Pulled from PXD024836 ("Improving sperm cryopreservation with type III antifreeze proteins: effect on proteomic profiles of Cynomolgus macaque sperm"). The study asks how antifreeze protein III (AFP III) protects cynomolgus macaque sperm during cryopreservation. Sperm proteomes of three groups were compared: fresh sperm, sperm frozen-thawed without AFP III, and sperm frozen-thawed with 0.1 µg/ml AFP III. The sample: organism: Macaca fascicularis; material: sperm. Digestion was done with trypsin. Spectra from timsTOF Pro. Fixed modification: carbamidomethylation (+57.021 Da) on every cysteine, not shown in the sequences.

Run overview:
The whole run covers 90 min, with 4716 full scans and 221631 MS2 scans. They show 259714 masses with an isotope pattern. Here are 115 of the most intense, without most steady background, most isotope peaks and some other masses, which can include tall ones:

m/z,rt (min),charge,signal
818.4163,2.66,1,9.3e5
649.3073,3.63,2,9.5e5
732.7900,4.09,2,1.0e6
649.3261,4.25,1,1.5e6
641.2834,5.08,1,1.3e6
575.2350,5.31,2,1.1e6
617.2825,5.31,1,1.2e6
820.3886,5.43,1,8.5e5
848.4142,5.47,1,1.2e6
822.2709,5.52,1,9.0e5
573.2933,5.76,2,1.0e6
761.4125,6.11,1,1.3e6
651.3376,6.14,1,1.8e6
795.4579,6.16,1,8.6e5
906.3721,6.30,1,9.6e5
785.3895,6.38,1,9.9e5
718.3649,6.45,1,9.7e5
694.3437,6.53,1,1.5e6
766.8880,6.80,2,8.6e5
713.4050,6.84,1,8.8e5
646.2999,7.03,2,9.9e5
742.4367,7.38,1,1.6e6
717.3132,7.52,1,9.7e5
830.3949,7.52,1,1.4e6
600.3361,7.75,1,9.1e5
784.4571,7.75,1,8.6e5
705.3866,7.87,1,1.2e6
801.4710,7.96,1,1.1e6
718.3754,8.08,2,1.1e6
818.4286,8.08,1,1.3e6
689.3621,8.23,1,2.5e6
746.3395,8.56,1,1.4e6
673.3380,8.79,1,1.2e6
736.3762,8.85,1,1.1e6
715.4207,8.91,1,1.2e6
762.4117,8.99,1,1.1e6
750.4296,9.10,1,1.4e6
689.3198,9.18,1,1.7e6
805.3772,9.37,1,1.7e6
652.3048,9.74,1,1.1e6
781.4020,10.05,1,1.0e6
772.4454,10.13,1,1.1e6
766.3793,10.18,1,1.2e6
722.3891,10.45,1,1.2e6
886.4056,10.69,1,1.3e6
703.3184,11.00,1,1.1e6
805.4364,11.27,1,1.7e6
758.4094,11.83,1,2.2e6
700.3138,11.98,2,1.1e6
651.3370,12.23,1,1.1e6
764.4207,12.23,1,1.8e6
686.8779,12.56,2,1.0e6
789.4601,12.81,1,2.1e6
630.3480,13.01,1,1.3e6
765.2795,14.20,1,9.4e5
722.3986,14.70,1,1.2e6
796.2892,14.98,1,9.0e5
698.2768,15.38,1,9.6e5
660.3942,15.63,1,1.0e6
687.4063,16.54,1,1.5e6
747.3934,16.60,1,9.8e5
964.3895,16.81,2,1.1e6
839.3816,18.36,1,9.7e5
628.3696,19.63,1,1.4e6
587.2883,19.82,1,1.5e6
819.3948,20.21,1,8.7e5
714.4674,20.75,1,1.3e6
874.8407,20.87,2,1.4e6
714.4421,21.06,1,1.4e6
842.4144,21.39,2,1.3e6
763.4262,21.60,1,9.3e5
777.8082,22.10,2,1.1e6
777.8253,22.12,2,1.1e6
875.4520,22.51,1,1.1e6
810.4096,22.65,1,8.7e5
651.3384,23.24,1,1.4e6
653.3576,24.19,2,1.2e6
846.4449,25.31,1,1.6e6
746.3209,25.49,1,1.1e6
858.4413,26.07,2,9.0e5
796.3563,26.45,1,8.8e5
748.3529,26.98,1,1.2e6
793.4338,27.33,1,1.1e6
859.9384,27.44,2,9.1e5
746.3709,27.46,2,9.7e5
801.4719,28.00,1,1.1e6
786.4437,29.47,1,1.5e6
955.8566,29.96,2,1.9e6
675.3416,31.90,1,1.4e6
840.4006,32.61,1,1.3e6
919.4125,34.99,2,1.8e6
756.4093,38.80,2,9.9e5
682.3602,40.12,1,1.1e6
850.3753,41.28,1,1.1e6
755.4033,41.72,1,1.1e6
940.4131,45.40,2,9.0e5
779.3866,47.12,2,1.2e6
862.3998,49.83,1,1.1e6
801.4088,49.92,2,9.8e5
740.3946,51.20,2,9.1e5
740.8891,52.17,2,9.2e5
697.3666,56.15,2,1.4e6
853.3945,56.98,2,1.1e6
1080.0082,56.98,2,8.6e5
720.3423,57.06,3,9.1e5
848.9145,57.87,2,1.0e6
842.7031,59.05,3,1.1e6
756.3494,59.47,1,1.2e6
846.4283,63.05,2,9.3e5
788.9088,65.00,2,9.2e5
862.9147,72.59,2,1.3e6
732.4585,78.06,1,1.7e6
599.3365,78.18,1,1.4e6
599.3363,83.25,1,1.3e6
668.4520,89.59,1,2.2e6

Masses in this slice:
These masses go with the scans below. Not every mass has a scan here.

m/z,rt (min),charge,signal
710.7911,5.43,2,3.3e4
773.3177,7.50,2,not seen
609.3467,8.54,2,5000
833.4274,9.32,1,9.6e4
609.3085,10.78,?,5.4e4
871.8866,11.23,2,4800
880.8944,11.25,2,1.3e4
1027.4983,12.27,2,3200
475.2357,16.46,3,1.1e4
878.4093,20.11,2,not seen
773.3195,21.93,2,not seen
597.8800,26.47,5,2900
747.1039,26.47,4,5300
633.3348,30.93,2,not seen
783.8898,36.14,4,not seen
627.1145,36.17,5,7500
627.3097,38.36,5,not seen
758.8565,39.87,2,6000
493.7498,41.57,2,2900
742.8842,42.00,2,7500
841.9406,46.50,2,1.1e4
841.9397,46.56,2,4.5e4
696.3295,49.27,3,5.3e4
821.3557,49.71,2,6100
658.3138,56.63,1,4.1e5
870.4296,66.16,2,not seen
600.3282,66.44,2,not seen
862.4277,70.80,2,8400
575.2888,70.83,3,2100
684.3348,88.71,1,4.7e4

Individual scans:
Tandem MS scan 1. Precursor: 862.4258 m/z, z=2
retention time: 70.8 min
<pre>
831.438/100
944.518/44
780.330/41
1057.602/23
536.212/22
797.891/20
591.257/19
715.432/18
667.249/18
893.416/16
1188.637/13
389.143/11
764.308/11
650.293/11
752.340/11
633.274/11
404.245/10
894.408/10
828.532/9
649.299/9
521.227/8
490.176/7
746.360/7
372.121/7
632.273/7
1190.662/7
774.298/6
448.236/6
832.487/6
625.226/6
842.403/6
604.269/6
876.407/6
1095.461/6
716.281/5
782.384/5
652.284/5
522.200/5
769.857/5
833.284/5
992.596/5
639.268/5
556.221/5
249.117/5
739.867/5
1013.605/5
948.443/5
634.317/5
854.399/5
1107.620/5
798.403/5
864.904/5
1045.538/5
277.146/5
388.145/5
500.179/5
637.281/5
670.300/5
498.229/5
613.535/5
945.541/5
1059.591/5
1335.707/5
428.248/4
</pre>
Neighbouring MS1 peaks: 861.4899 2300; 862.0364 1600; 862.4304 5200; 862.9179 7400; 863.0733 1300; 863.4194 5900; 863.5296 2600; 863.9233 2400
Assigned peaks: {"831.438": "y8", "944.518": "y9 +L", "1057.602": "y10 +I", "1188.637": "y11 +M", "1335.707": "y12 +F", "389.143": "b3 +MQE", "536.212": "b4 +F", "667.249": "b5 +M", "780.330": "b6 +I", "893.416": "b7 +L", "372.121": "b3-17", "752.340": "a6"}
Hits:
1. MQEFMILPVGAANFR (confidence 90%)

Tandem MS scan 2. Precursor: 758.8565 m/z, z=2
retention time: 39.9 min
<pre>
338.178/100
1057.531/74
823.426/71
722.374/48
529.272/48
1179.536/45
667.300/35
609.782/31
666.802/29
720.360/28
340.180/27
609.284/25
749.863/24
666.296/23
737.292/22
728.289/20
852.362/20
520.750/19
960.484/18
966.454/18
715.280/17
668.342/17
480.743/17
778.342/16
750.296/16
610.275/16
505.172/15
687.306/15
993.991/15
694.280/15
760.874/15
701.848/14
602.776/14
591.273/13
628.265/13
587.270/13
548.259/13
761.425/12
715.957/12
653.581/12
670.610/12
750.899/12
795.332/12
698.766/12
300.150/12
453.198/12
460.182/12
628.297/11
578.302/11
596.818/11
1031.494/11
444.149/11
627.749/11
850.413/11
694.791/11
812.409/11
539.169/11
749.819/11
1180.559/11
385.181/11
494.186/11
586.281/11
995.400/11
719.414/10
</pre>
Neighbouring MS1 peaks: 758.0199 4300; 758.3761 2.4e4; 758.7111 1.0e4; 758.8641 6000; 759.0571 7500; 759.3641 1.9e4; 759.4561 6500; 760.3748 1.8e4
Assigned peaks: {"338.178": "y2 +YR", "453.198": "y3 +D", "722.374": "y6 +GIV", "823.426": "y7 +T", "960.484": "y8 +H", "480.743": "y8^2", "1057.531": "y9 +P", "529.272": "y9^2", "609.284": "y10^2 +C", "666.802": "y11^2 +D", "300.150": "b3 +AID", "460.182": "b4 +C", "694.280": "b6 +PH", "795.332": "b7 +T", "852.362": "b8 +G", "1179.536": "b11 +IVD", "520.750": "y9-17^2", "666.296": "a6", "749.863": "prec-18^2", "609.782": "y10^2 isotope", "667.300": "y11^2 isotope"}
Hits:
1. AIDCPHTGIVDYR (confidence 99%)

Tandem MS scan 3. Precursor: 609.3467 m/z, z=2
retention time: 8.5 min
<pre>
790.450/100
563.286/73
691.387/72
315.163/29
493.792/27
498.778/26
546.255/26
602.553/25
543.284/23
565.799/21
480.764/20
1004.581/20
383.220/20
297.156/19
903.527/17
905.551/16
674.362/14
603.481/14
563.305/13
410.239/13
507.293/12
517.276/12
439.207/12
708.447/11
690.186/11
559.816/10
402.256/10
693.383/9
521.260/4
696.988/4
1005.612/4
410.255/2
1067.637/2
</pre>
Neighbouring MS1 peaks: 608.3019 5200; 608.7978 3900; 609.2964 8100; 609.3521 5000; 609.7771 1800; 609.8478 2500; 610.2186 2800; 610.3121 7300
Assigned peaks: {"563.286": "y4", "691.387": "y5 +K", "790.450": "y6 +V", "903.527": "y7 +I", "1004.581": "y8 +T", "559.816": "y9^2 +N", "315.163": "b3 +VNT", "546.255": "y4-17", "674.362": "y5-17", "493.792": "y8-18^2", "297.156": "b3-18", "410.239": "b4-18", "517.276": "int. KPYQ"}
Hits:
1. VNTIVKPYQR (confidence 99%)

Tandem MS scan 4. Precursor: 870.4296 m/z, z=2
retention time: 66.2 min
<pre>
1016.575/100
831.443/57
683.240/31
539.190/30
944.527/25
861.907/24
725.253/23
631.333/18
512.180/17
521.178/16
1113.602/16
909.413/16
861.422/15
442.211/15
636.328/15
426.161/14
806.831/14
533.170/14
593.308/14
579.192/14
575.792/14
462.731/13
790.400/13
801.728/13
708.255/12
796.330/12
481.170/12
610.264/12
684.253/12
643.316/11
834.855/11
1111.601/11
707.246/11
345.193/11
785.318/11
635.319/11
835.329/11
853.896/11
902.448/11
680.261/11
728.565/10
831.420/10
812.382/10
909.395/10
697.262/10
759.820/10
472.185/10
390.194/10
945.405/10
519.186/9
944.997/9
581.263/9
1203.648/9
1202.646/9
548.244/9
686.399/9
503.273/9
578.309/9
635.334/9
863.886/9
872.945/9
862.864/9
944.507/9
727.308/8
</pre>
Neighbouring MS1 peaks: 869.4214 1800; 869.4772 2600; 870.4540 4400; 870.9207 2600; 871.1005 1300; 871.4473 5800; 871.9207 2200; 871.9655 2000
Relative to scan 1, this peptide measures about 16.01 Da heavier. The peaks in common include that scan's y8 and y9. Shifted by that mass: scan 1's b6 to 796.330, b7 to 909.413.
Assigned peaks: {"578.309": "y5", "635.319": "y6 +G", "831.443": "y8 +PV", "944.527": "y9 +L", "683.240": "b5", "796.330": "b6 +I", "909.413": "b7 +L", "519.186": "b4-17", "861.422": "prec-18^2", "861.907": "prec-17^2"}
Hits:
1. MQEFM(ox)ILPVGAANFR (confidence 55%)
2. M(ox)QEFMILPVGAANFR (confidence 5%)

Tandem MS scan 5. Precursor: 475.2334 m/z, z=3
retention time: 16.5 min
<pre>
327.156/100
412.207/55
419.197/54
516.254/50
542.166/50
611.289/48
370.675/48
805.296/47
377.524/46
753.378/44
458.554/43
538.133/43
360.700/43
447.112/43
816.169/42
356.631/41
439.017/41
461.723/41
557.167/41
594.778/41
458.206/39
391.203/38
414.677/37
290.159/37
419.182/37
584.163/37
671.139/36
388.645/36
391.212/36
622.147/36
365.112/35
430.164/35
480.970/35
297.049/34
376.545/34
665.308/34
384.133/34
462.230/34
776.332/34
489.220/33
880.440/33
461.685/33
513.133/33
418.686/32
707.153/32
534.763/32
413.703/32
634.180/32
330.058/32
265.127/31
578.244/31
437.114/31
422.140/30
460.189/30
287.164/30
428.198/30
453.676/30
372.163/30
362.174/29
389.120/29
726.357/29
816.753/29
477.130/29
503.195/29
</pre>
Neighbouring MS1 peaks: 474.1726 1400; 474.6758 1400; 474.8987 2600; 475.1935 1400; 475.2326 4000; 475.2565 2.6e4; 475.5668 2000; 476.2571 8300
Assigned peaks: -
Hits: no confident match

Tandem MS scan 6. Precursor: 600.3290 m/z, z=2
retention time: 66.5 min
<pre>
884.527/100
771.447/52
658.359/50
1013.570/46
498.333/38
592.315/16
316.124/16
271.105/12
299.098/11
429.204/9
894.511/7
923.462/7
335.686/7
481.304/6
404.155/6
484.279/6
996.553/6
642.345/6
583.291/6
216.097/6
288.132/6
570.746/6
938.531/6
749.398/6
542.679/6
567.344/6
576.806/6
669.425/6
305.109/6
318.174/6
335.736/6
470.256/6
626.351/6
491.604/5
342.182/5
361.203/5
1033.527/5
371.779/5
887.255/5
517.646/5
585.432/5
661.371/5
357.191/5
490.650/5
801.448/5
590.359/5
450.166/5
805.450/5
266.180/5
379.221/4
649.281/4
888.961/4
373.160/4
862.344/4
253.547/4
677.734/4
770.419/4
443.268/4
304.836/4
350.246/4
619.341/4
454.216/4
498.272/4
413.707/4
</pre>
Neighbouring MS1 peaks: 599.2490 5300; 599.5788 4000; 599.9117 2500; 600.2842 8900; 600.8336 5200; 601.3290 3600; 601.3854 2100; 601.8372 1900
Assigned peaks: {"498.333": "y4", "658.359": "y5 +C", "771.447": "y6 +L", "884.527": "y7 +L", "1013.570": "y8 +E", "316.124": "b2 +WE", "429.204": "b3 +L", "481.304": "y4-17", "996.553": "y8-17", "288.132": "a2"}
Hits:
1. WELLCPLLR (confidence 99%)

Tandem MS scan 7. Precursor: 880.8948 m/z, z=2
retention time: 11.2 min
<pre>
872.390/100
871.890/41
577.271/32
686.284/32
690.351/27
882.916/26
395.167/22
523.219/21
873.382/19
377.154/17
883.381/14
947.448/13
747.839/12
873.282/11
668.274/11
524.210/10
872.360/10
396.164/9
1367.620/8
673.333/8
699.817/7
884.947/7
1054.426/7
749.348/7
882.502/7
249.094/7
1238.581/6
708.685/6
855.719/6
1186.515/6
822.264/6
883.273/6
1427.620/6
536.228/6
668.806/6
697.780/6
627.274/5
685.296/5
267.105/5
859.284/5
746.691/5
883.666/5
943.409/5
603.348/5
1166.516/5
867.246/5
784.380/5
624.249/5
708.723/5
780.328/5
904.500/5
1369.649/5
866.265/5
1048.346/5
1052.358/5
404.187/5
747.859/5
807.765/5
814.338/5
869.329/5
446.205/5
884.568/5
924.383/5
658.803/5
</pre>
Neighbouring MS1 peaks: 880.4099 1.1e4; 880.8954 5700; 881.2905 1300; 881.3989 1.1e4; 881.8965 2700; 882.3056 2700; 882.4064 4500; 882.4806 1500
Assigned peaks: {"577.271": "y5", "690.351": "y6 +L", "947.448": "y8 +QE", "1238.581": "y10 +YQ", "747.859": "y12^2 +QQ", "267.105": "b2 +EH", "395.167": "b3 +Q", "523.219": "b4 +Q", "686.284": "b5 +Y", "814.338": "b6 +Q", "536.228": "b8^2 +QE", "446.205": "y4-17", "673.333": "y6-17", "249.094": "b2-18", "377.154": "b3-18", "668.274": "b5-18", "924.383": "b7-18", "1054.426": "b8-17", "1166.516": "b9-18", "871.890": "prec-18^2", "872.390": "prec-17^2"}
Hits:
1. EHQQYQQELNQMGK (confidence 99%)

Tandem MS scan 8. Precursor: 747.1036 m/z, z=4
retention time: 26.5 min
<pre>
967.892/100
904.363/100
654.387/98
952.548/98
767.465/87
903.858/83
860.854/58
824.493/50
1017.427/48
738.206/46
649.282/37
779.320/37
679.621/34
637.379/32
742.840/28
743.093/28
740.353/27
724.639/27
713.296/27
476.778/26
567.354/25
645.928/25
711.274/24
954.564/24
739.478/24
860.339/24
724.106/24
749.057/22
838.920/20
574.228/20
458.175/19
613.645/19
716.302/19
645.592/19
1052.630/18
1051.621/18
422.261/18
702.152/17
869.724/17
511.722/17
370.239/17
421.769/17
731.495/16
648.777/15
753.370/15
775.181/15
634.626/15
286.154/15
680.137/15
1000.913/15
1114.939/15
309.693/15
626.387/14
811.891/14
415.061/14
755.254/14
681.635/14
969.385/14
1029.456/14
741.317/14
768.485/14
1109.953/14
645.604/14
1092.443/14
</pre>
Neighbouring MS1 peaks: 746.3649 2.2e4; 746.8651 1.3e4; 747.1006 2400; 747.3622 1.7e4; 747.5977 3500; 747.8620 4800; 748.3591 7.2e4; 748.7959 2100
Assigned peaks: {"511.722": "y8^2", "648.777": "y10^2 +HH", "713.296": "y11^2 +E", "860.339": "y13^2 +YM", "903.858": "y14^2 +S", "967.892": "y15^2 +Q", "645.604": "y15^3", "1017.427": "y16^2 +V", "1109.953": "y18^2 +GQ", "567.354": "b5", "654.387": "b6 +S", "767.465": "b7 +I", "824.493": "b8 +G", "952.548": "b9 +Q", "476.778": "b9^2", "1051.621": "b10 +V", "739.478": "a7", "742.840": "prec-17^4", "743.093": "prec-17^4 isotope", "904.363": "y14^2 isotope", "1052.630": "b10 isotope"}
Hits:
1. IRPISSIGQVQSYMEHHCNNSTDRR (confidence 90%)

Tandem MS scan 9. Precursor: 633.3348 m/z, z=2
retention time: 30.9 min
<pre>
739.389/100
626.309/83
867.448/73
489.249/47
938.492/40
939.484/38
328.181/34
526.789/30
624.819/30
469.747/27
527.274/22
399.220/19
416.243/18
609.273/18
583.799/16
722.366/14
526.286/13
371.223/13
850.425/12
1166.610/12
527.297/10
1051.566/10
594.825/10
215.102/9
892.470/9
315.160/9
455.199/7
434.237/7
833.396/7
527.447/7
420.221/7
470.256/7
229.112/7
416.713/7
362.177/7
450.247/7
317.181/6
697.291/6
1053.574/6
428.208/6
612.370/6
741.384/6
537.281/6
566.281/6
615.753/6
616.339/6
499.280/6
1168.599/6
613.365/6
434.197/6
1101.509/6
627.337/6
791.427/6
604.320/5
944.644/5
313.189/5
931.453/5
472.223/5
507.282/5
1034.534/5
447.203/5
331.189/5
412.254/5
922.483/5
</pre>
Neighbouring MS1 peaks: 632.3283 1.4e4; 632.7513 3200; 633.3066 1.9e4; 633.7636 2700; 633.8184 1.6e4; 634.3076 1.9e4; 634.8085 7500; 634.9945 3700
Assigned peaks: {"489.249": "y3 +WQR", "626.309": "y4 +H", "739.389": "y5 +I", "867.448": "y6 +Q", "938.492": "y7 +A", "469.747": "y7^2", "1051.566": "y8 +L", "526.286": "y8^2", "1166.610": "y9 +D", "583.799": "y9^2", "215.102": "b2 +VD", "328.181": "b3 +L", "399.220": "b4 +A", "527.274": "b5 +Q", "472.223": "y3-17", "609.273": "y4-17", "722.366": "y5-17", "850.425": "y6-17", "1034.534": "y8-17", "537.281": "b9-18^2", "371.223": "a4", "499.280": "a5", "624.819": "prec-17^2", "428.208": "int. DLAQ"}
Hits:
1. VDLAQIHWQR (confidence 99%)

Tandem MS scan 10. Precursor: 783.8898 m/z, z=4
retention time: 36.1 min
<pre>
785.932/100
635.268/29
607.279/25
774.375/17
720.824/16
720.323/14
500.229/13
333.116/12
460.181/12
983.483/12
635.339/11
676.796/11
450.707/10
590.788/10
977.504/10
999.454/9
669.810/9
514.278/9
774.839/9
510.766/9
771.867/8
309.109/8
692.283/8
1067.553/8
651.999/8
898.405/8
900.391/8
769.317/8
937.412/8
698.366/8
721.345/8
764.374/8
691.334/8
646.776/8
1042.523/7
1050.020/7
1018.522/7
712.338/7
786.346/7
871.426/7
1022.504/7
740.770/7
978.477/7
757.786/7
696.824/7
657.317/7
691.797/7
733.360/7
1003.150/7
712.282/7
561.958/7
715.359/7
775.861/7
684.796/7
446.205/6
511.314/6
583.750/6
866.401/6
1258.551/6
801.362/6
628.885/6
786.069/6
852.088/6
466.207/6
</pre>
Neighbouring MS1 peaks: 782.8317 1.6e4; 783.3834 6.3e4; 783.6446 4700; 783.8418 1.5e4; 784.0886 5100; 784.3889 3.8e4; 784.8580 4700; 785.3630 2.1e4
Assigned peaks: {"607.279": "y5", "801.362": "y7 +GH", "898.405": "y8 +P", "999.454": "y9 +T", "500.229": "y9^2", "720.824": "y13^2", "774.375": "b7", "775.861": "y14-18^2"}
Hits:
1. ALSDHHIYLEGTLLKPNMVTPGHACTQK with an M+1 precursor (confidence 30%)
2. ALSDHHIYLEGTLLKPN(deam)MVTPGHACTQK (confidence 5%)

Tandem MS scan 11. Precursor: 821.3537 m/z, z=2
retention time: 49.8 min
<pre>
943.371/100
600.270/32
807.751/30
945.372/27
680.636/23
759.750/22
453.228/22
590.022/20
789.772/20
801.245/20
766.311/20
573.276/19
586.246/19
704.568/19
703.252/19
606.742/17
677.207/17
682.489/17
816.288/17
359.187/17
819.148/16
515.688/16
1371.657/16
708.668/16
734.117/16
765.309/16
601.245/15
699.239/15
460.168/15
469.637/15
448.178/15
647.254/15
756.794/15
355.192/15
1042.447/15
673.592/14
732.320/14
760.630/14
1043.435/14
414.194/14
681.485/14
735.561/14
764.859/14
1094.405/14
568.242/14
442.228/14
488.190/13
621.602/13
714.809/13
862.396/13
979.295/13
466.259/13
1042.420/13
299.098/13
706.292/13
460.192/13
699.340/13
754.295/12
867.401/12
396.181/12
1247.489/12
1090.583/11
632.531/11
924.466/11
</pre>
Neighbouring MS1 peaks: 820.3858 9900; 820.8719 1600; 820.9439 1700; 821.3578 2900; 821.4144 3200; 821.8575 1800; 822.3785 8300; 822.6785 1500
Assigned peaks: {"453.228": "y3 +MFR", "568.242": "y4 +D", "943.371": "y7 +CTN", "1042.447": "y8 +V", "414.194": "b4", "600.270": "b5 +W", "699.340": "b6 +V", "766.311": "y6-17", "396.181": "b4-18"}
Hits:
1. INDAWVCTNDMFR (confidence 65%)

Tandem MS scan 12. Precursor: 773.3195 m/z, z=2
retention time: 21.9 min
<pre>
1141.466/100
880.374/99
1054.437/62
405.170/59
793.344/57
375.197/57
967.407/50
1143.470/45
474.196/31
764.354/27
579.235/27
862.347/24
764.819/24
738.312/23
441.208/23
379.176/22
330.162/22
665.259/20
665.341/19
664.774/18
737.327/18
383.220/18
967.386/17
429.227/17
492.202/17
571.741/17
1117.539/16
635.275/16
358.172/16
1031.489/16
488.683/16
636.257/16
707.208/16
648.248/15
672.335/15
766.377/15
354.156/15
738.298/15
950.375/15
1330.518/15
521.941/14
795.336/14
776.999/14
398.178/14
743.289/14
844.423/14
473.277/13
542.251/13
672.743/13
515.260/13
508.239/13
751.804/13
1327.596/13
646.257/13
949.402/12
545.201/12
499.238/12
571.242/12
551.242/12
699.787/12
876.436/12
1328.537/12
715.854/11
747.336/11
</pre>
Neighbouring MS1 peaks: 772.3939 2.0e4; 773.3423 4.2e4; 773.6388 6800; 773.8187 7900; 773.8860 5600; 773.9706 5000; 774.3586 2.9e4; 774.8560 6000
Assigned peaks: {"375.197": "y3 +NNK", "635.275": "y5 +EM", "793.344": "y7 +GT", "880.374": "y8 +S", "967.407": "y9 +S", "1054.437": "y10 +S", "1141.466": "y11 +S", "571.242": "y11^2", "405.170": "b4", "492.202": "b5 +S", "579.235": "b6 +S", "358.172": "y3-17", "949.402": "y9-18", "950.375": "y9-17", "474.196": "b5-18", "648.248": "b7-18", "551.242": "a6", "571.741": "y11^2 isotope"}
Hits:
1. AFGESSSSGTEMNNK (confidence 99%)

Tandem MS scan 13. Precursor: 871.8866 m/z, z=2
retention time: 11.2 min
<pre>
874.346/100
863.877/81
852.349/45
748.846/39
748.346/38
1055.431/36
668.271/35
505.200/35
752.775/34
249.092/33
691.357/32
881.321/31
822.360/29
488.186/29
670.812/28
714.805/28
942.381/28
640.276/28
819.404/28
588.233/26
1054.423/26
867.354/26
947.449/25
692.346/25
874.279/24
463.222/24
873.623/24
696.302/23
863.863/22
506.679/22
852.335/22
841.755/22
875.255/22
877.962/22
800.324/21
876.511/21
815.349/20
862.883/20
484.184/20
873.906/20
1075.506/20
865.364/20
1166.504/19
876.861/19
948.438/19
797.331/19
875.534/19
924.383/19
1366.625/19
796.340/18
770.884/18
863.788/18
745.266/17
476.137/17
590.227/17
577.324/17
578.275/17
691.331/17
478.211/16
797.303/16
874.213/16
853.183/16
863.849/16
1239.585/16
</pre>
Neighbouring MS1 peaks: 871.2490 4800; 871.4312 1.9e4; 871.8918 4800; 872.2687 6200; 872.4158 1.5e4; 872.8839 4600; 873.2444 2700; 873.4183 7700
Assigned peaks: {"947.449": "y8", "1075.506": "y9 +Q", "1366.625": "y11 +QY", "249.092": "b2 +(pyro)-EH", "668.271": "b5 +QQY", "924.383": "b7 +QQ", "1166.504": "b9 +EL", "488.186": "b4-17", "640.276": "a5", "862.883": "prec-18^2"}
Hits:
1. (pyro)-EHQQYQQELNQMGK (confidence 35%)

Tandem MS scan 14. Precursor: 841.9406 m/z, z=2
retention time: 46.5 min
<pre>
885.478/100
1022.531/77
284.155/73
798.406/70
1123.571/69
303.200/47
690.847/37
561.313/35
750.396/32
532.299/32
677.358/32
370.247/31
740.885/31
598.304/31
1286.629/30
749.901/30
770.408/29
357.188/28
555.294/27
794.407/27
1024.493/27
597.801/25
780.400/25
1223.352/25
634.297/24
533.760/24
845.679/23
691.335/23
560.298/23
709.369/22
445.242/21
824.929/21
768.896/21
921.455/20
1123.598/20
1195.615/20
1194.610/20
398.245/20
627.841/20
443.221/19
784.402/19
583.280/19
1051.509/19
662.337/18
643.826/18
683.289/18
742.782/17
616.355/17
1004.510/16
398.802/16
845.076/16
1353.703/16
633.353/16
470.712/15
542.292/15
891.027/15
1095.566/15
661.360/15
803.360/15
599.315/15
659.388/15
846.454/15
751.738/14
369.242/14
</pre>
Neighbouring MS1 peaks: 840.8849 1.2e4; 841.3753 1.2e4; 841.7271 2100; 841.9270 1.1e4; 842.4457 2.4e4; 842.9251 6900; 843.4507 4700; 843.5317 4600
Assigned peaks: {"303.200": "y3 +VGK", "659.388": "y6 +VAW", "885.478": "y8 +PE", "1022.531": "y9 +H", "1123.598": "y10 +T", "1286.629": "y11 +Y", "643.826": "y11^2", "749.901": "y13^2 +VI", "284.155": "b3 +PSV", "560.298": "b5 +IY", "661.360": "b6 +T", "798.406": "b7 +H", "1024.493": "b9 +PE", "1123.571": "b10 +V", "1194.610": "b11 +A", "597.801": "b11^2", "690.847": "b12^2 +W", "768.896": "b14^2 +VG", "770.408": "y7-18", "1004.510": "y9-18", "740.885": "y13-18^2", "784.402": "y14-18^2", "542.292": "b5-18", "780.400": "b7-18", "633.353": "a6", "357.188": "int. VAW", "583.280": "int. PEVAW", "598.304": "b11^2 isotope", "750.396": "y13^2 isotope", "1195.615": "b11 isotope"}
Hits:
1. PSVIYTHPEVAWVGK (confidence 99%)

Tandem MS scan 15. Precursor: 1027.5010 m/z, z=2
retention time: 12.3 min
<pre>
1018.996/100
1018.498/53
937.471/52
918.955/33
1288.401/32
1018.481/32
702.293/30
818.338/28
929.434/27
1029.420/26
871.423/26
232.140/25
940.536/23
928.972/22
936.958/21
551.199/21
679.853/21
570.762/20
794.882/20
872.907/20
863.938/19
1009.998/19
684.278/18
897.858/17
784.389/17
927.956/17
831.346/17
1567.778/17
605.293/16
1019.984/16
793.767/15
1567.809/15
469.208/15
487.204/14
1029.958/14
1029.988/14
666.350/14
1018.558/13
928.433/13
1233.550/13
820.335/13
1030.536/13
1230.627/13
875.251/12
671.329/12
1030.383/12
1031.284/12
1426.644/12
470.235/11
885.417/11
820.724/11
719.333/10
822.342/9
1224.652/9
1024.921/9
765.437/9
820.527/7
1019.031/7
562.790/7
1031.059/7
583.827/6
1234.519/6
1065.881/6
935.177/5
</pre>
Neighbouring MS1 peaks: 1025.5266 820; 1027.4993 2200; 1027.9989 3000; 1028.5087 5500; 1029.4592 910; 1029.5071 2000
Assigned peaks: -
Hits: unassigned

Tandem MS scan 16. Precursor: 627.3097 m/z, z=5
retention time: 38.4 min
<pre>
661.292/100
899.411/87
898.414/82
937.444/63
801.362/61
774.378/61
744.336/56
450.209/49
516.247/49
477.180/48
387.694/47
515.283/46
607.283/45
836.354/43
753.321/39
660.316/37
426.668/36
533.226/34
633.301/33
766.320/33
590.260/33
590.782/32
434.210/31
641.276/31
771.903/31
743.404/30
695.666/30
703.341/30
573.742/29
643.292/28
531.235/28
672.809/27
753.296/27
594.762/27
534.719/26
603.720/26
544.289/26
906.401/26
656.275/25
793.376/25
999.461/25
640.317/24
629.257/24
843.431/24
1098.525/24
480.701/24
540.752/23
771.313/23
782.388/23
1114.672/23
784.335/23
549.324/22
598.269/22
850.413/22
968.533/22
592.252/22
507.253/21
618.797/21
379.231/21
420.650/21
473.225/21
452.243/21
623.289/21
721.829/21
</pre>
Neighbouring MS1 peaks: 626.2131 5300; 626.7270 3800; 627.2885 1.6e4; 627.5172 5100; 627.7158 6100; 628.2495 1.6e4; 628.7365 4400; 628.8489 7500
Assigned peaks: {"607.283": "y5", "744.336": "y6 +H", "801.362": "y7 +G", "898.414": "y8 +P", "999.461": "y9 +T", "1098.525": "y10 +V", "672.809": "y12^2 +N(deam)M", "661.292": "b6", "774.378": "b7 +I", "387.694": "b7^2", "937.444": "b8 +Y", "618.797": "b11^2 +LEG", "590.260": "y5-17", "784.335": "y7-17", "540.752": "y10-18^2", "643.292": "b6-18", "660.316": "b12-18^2", "633.301": "a6", "477.180": "int. SDHH", "899.411": "y8 isotope"}
Hits:
1. ALSDHHIYLEGTLLKPN(deam)MVTPGHACTQK (confidence 65%)
2. ALSDHHIYLEGTLLKPNMVTPGHACTQK with an M+1 precursor (confidence 15%)

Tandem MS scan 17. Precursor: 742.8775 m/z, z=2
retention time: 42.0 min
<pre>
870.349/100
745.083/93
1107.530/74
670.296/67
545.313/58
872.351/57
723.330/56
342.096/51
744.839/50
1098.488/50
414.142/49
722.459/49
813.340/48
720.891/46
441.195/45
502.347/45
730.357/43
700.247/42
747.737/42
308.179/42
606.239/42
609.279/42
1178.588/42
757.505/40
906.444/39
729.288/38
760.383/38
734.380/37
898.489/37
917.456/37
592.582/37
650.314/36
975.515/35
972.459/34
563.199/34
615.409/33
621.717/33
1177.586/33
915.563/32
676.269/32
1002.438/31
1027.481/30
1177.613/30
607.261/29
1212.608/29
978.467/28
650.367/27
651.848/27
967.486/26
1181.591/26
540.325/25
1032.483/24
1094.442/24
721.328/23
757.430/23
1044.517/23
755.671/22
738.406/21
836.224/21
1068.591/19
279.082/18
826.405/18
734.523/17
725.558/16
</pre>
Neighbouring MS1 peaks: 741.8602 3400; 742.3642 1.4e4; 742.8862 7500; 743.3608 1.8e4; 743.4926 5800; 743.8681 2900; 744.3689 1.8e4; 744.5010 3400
Assigned peaks: -
Hits: no reliable match

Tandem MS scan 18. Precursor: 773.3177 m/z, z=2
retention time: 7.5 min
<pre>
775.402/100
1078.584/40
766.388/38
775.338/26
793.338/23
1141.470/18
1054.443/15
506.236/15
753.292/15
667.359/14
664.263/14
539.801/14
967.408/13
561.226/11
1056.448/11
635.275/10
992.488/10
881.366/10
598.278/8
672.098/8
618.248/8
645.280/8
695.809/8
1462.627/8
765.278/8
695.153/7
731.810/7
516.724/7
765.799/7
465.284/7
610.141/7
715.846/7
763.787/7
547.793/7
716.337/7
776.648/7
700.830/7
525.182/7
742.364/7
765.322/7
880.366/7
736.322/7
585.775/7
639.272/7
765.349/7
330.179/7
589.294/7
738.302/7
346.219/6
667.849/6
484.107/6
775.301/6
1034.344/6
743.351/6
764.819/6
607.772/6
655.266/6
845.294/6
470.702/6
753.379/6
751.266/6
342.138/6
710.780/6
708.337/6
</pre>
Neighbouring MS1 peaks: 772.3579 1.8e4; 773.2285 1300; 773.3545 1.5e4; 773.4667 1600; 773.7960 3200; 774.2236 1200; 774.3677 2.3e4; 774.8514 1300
The same precursor as scan 12, but 14 min earlier. The peaks in common include that scan's y5, y7, y8, y9, y10 and y11.
Assigned peaks: {"506.236": "y4", "635.275": "y5 +E", "736.322": "y6 +T", "793.338": "y7 +G", "880.366": "y8 +S", "967.408": "y9 +S", "1054.443": "y10 +S", "1141.470": "y11 +S", "664.263": "y13^2 +GE", "753.292": "b8", "618.248": "y5-17", "775.338": "y7-18", "655.266": "y13-18^2", "561.226": "b6-18", "764.819": "prec-17^2", "765.322": "prec-17^2 isotope"}
Hits:
1. AFGESSSSGTEMNNK (confidence 99%)

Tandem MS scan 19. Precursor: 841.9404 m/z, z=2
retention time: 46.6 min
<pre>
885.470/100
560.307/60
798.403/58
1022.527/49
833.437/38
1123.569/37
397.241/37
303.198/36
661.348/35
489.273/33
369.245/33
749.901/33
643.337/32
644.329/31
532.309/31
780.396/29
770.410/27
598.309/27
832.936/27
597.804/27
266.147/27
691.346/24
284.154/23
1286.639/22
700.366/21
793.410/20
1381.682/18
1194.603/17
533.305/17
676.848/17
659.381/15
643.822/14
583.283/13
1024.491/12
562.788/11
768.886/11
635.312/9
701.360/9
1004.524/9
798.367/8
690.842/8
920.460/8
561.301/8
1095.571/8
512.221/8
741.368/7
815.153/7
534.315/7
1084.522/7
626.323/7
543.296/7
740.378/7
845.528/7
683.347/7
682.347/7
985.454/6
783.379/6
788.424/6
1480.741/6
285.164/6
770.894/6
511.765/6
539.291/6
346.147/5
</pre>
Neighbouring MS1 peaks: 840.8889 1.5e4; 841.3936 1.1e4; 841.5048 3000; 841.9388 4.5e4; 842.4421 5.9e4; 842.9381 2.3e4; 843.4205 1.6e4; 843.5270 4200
The same precursor as scan 14 and at about the same time. Recurring here: scan 14's b14^2, y3, y6, y8, y9, y11, y11^2 and y13^2.
Assigned peaks: {"303.198": "y3 +VGK", "489.273": "y4 +W", "659.381": "y6 +VA", "788.424": "y7 +E", "885.470": "y8 +P", "1022.527": "y9 +H", "511.765": "y9^2", "1286.639": "y11 +YT", "643.822": "y11^2", "700.366": "y12^2 +I", "749.901": "y13^2 +V", "793.410": "y14^2 +S", "284.154": "b3 +PSV", "397.241": "b4 +I", "560.307": "b5 +Y", "661.348": "b6 +T", "798.403": "b7 +H", "1024.491": "b9 +PE", "1123.569": "b10 +V", "1194.603": "b11 +A", "597.804": "b11^2", "690.842": "b12^2 +W", "740.378": "b13^2 +V", "768.886": "b14^2 +G", "543.296": "y5-17", "770.410": "y7-18", "1004.524": "y9-18", "635.312": "y11-17^2", "266.147": "b3-18", "643.337": "b6-18", "780.396": "b7-18", "369.245": "a4", "532.309": "a5", "1095.571": "a10", "832.936": "prec-18^2", "833.437": "prec-17^2", "583.283": "int. PEVAW", "682.347": "int. PEVAWV", "598.309": "b11^2 isotope"}
Hits:
1. PSVIYTHPEVAWVGK (confidence 99%)

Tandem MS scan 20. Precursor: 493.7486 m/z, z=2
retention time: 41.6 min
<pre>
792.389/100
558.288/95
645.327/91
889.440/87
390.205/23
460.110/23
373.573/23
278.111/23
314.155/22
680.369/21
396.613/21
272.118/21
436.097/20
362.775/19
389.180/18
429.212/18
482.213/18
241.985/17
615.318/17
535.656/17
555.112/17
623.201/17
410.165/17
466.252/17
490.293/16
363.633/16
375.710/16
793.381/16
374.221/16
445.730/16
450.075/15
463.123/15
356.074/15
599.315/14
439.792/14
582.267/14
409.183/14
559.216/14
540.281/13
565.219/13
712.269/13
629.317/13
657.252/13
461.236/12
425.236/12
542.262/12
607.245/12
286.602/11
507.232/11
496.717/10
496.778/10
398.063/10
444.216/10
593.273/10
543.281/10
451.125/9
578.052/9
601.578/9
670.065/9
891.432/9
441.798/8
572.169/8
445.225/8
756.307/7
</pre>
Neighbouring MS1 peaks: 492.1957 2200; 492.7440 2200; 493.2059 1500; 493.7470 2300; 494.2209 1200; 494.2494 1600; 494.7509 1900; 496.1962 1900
Assigned peaks: {"390.205": "y3 +TNR", "461.236": "y4 +A", "558.288": "y5 +P", "645.327": "y6 +S", "792.389": "y7 +F", "889.440": "y8 +P", "445.225": "y8^2", "429.212": "b4", "444.216": "y4-17", "540.281": "y5-18"}
Hits:
1. PPFSPATNR (confidence 99%)

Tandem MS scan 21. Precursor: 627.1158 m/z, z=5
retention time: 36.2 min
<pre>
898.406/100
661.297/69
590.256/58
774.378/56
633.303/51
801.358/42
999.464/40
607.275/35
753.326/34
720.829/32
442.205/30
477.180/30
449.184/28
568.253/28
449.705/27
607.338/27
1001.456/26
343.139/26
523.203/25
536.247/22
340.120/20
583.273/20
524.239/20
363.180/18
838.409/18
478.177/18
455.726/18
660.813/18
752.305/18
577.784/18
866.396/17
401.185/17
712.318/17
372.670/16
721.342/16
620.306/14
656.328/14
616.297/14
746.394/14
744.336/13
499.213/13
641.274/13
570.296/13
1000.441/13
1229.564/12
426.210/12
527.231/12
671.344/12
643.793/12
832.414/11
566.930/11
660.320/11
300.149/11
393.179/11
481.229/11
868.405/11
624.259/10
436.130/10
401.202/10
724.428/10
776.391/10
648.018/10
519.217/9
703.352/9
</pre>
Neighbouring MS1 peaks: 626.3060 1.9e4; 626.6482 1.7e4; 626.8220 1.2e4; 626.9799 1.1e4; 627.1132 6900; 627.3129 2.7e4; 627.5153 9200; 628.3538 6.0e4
Assigned peaks: {"536.247": "y4", "607.275": "y5 +A", "744.336": "y6 +H", "372.670": "y6^2", "801.358": "y7 +G", "401.185": "y7^2", "898.406": "y8 +P", "449.705": "y8^2", "999.464": "y9 +T", "1229.564": "y11 +MV", "720.829": "y13^2 +PN", "524.239": "b5", "661.297": "b6 +H", "774.378": "b7 +I", "519.217": "y4-17", "590.256": "y5-17", "712.318": "y13-17^2", "832.414": "y15-18^2", "660.320": "b12-18^2", "633.303": "a6", "300.149": "int. LEG", "340.120": "int. SDH", "343.139": "int. PNM", "442.205": "int. PNMV", "477.180": "int. SDHH", "523.203": "int. PGHAC"}
Hits:
1. ALSDHHIYLEGTLLKPNMVTPGHACTQK (confidence 90%)

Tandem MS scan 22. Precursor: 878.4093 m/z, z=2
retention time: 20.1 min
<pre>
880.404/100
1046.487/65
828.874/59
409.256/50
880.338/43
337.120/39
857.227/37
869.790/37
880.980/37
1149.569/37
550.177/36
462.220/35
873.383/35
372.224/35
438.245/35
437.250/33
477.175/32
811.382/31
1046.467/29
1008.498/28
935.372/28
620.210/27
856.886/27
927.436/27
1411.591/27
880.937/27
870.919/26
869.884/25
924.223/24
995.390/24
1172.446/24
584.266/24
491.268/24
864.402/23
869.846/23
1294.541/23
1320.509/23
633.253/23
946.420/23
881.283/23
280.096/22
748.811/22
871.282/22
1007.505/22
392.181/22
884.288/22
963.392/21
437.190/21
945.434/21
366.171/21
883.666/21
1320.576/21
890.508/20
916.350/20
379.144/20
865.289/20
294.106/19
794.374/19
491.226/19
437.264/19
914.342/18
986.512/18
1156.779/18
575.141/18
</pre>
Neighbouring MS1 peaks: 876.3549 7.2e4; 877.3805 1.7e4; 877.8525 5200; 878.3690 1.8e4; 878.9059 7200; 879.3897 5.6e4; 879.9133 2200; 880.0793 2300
Assigned peaks: {"945.434": "y8", "1046.487": "y9 +T", "828.874": "y15^2", "437.250": "b4", "811.382": "b8", "1007.505": "b10 +PV", "584.266": "b11^2 +C", "1411.591": "b13 +ED", "927.436": "y8-18", "869.884": "prec-17^2"}
Hits:
1. VSHLDGTTPVCEDIGR (confidence 60%)

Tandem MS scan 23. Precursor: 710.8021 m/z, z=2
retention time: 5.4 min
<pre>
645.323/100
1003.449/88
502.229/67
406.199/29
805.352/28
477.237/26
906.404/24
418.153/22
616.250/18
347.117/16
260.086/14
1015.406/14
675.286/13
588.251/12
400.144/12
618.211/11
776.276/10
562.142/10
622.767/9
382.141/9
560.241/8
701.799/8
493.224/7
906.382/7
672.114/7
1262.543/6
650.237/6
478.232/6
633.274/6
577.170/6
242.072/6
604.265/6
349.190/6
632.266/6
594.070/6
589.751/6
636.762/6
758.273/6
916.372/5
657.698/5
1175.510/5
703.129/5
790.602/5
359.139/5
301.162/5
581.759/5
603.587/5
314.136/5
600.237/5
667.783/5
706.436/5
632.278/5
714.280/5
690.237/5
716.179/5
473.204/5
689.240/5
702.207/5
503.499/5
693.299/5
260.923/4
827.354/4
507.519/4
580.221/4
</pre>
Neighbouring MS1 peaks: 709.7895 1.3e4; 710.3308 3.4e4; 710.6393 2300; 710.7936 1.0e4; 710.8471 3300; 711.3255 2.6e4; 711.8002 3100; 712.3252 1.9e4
Assigned peaks: {"406.199": "y4", "477.237": "y5 +A", "645.323": "y7 +PA", "805.352": "y8 +C", "906.404": "y9 +T", "1003.449": "y10 +P", "502.229": "y10^2", "1175.510": "y12 +GD", "588.251": "y12^2", "1262.543": "y13 +S", "675.286": "y14^2 +S", "418.153": "b5", "616.250": "b7 +PT", "776.276": "b8 +C", "1015.406": "b11 +PAA", "493.224": "y10-18^2", "622.767": "y13-18^2", "400.144": "b5-18", "758.273": "b8-18", "701.799": "prec-18^2", "242.072": "int. SGD-18", "260.086": "int. SGD", "347.117": "int. SSGD"}
Hits:
1. ASSGDPTCPAAGSSR (confidence 99%)

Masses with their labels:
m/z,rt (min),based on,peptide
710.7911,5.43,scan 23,ASSGDPTCPAAGSSR
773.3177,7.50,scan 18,AFGESSSSGTEMNNK
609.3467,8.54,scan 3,VNTIVKPYQR
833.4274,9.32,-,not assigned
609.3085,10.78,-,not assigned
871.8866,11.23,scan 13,(pyro)-EHQQYQQELNQMGK (only a guess)
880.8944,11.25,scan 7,EHQQYQQELNQMGK
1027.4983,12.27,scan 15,not assigned
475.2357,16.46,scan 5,not assigned
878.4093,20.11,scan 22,VSHLDGTTPVCEDIGR (uncertain)
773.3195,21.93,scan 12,AFGESSSSGTEMNNK
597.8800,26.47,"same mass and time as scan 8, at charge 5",IRPISSIGQVQSYMEHHCNNSTDRR
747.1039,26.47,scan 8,IRPISSIGQVQSYMEHHCNNSTDRR
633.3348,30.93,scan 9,VDLAQIHWQR
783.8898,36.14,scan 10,ALSDHHIYLEGTLLKPNMVTPGHACTQK with an M+1 precursor (only a guess)
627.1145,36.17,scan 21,ALSDHHIYLEGTLLKPNMVTPGHACTQK
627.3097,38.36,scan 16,ALSDHHIYLEGTLLKPN(deam)MVTPGHACTQK (uncertain)
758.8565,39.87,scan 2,AIDCPHTGIVDYR
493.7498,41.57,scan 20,PPFSPATNR
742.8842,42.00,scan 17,not assigned
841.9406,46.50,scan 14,PSVIYTHPEVAWVGK
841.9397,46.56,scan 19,PSVIYTHPEVAWVGK
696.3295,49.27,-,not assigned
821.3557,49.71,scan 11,INDAWVCTNDMFR (uncertain)
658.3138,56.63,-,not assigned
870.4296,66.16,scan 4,MQEFM(ox)ILPVGAANFR (uncertain)
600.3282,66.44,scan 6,WELLCPLLR
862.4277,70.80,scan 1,MQEFMILPVGAANFR
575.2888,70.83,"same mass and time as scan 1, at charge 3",MQEFMILPVGAANFR
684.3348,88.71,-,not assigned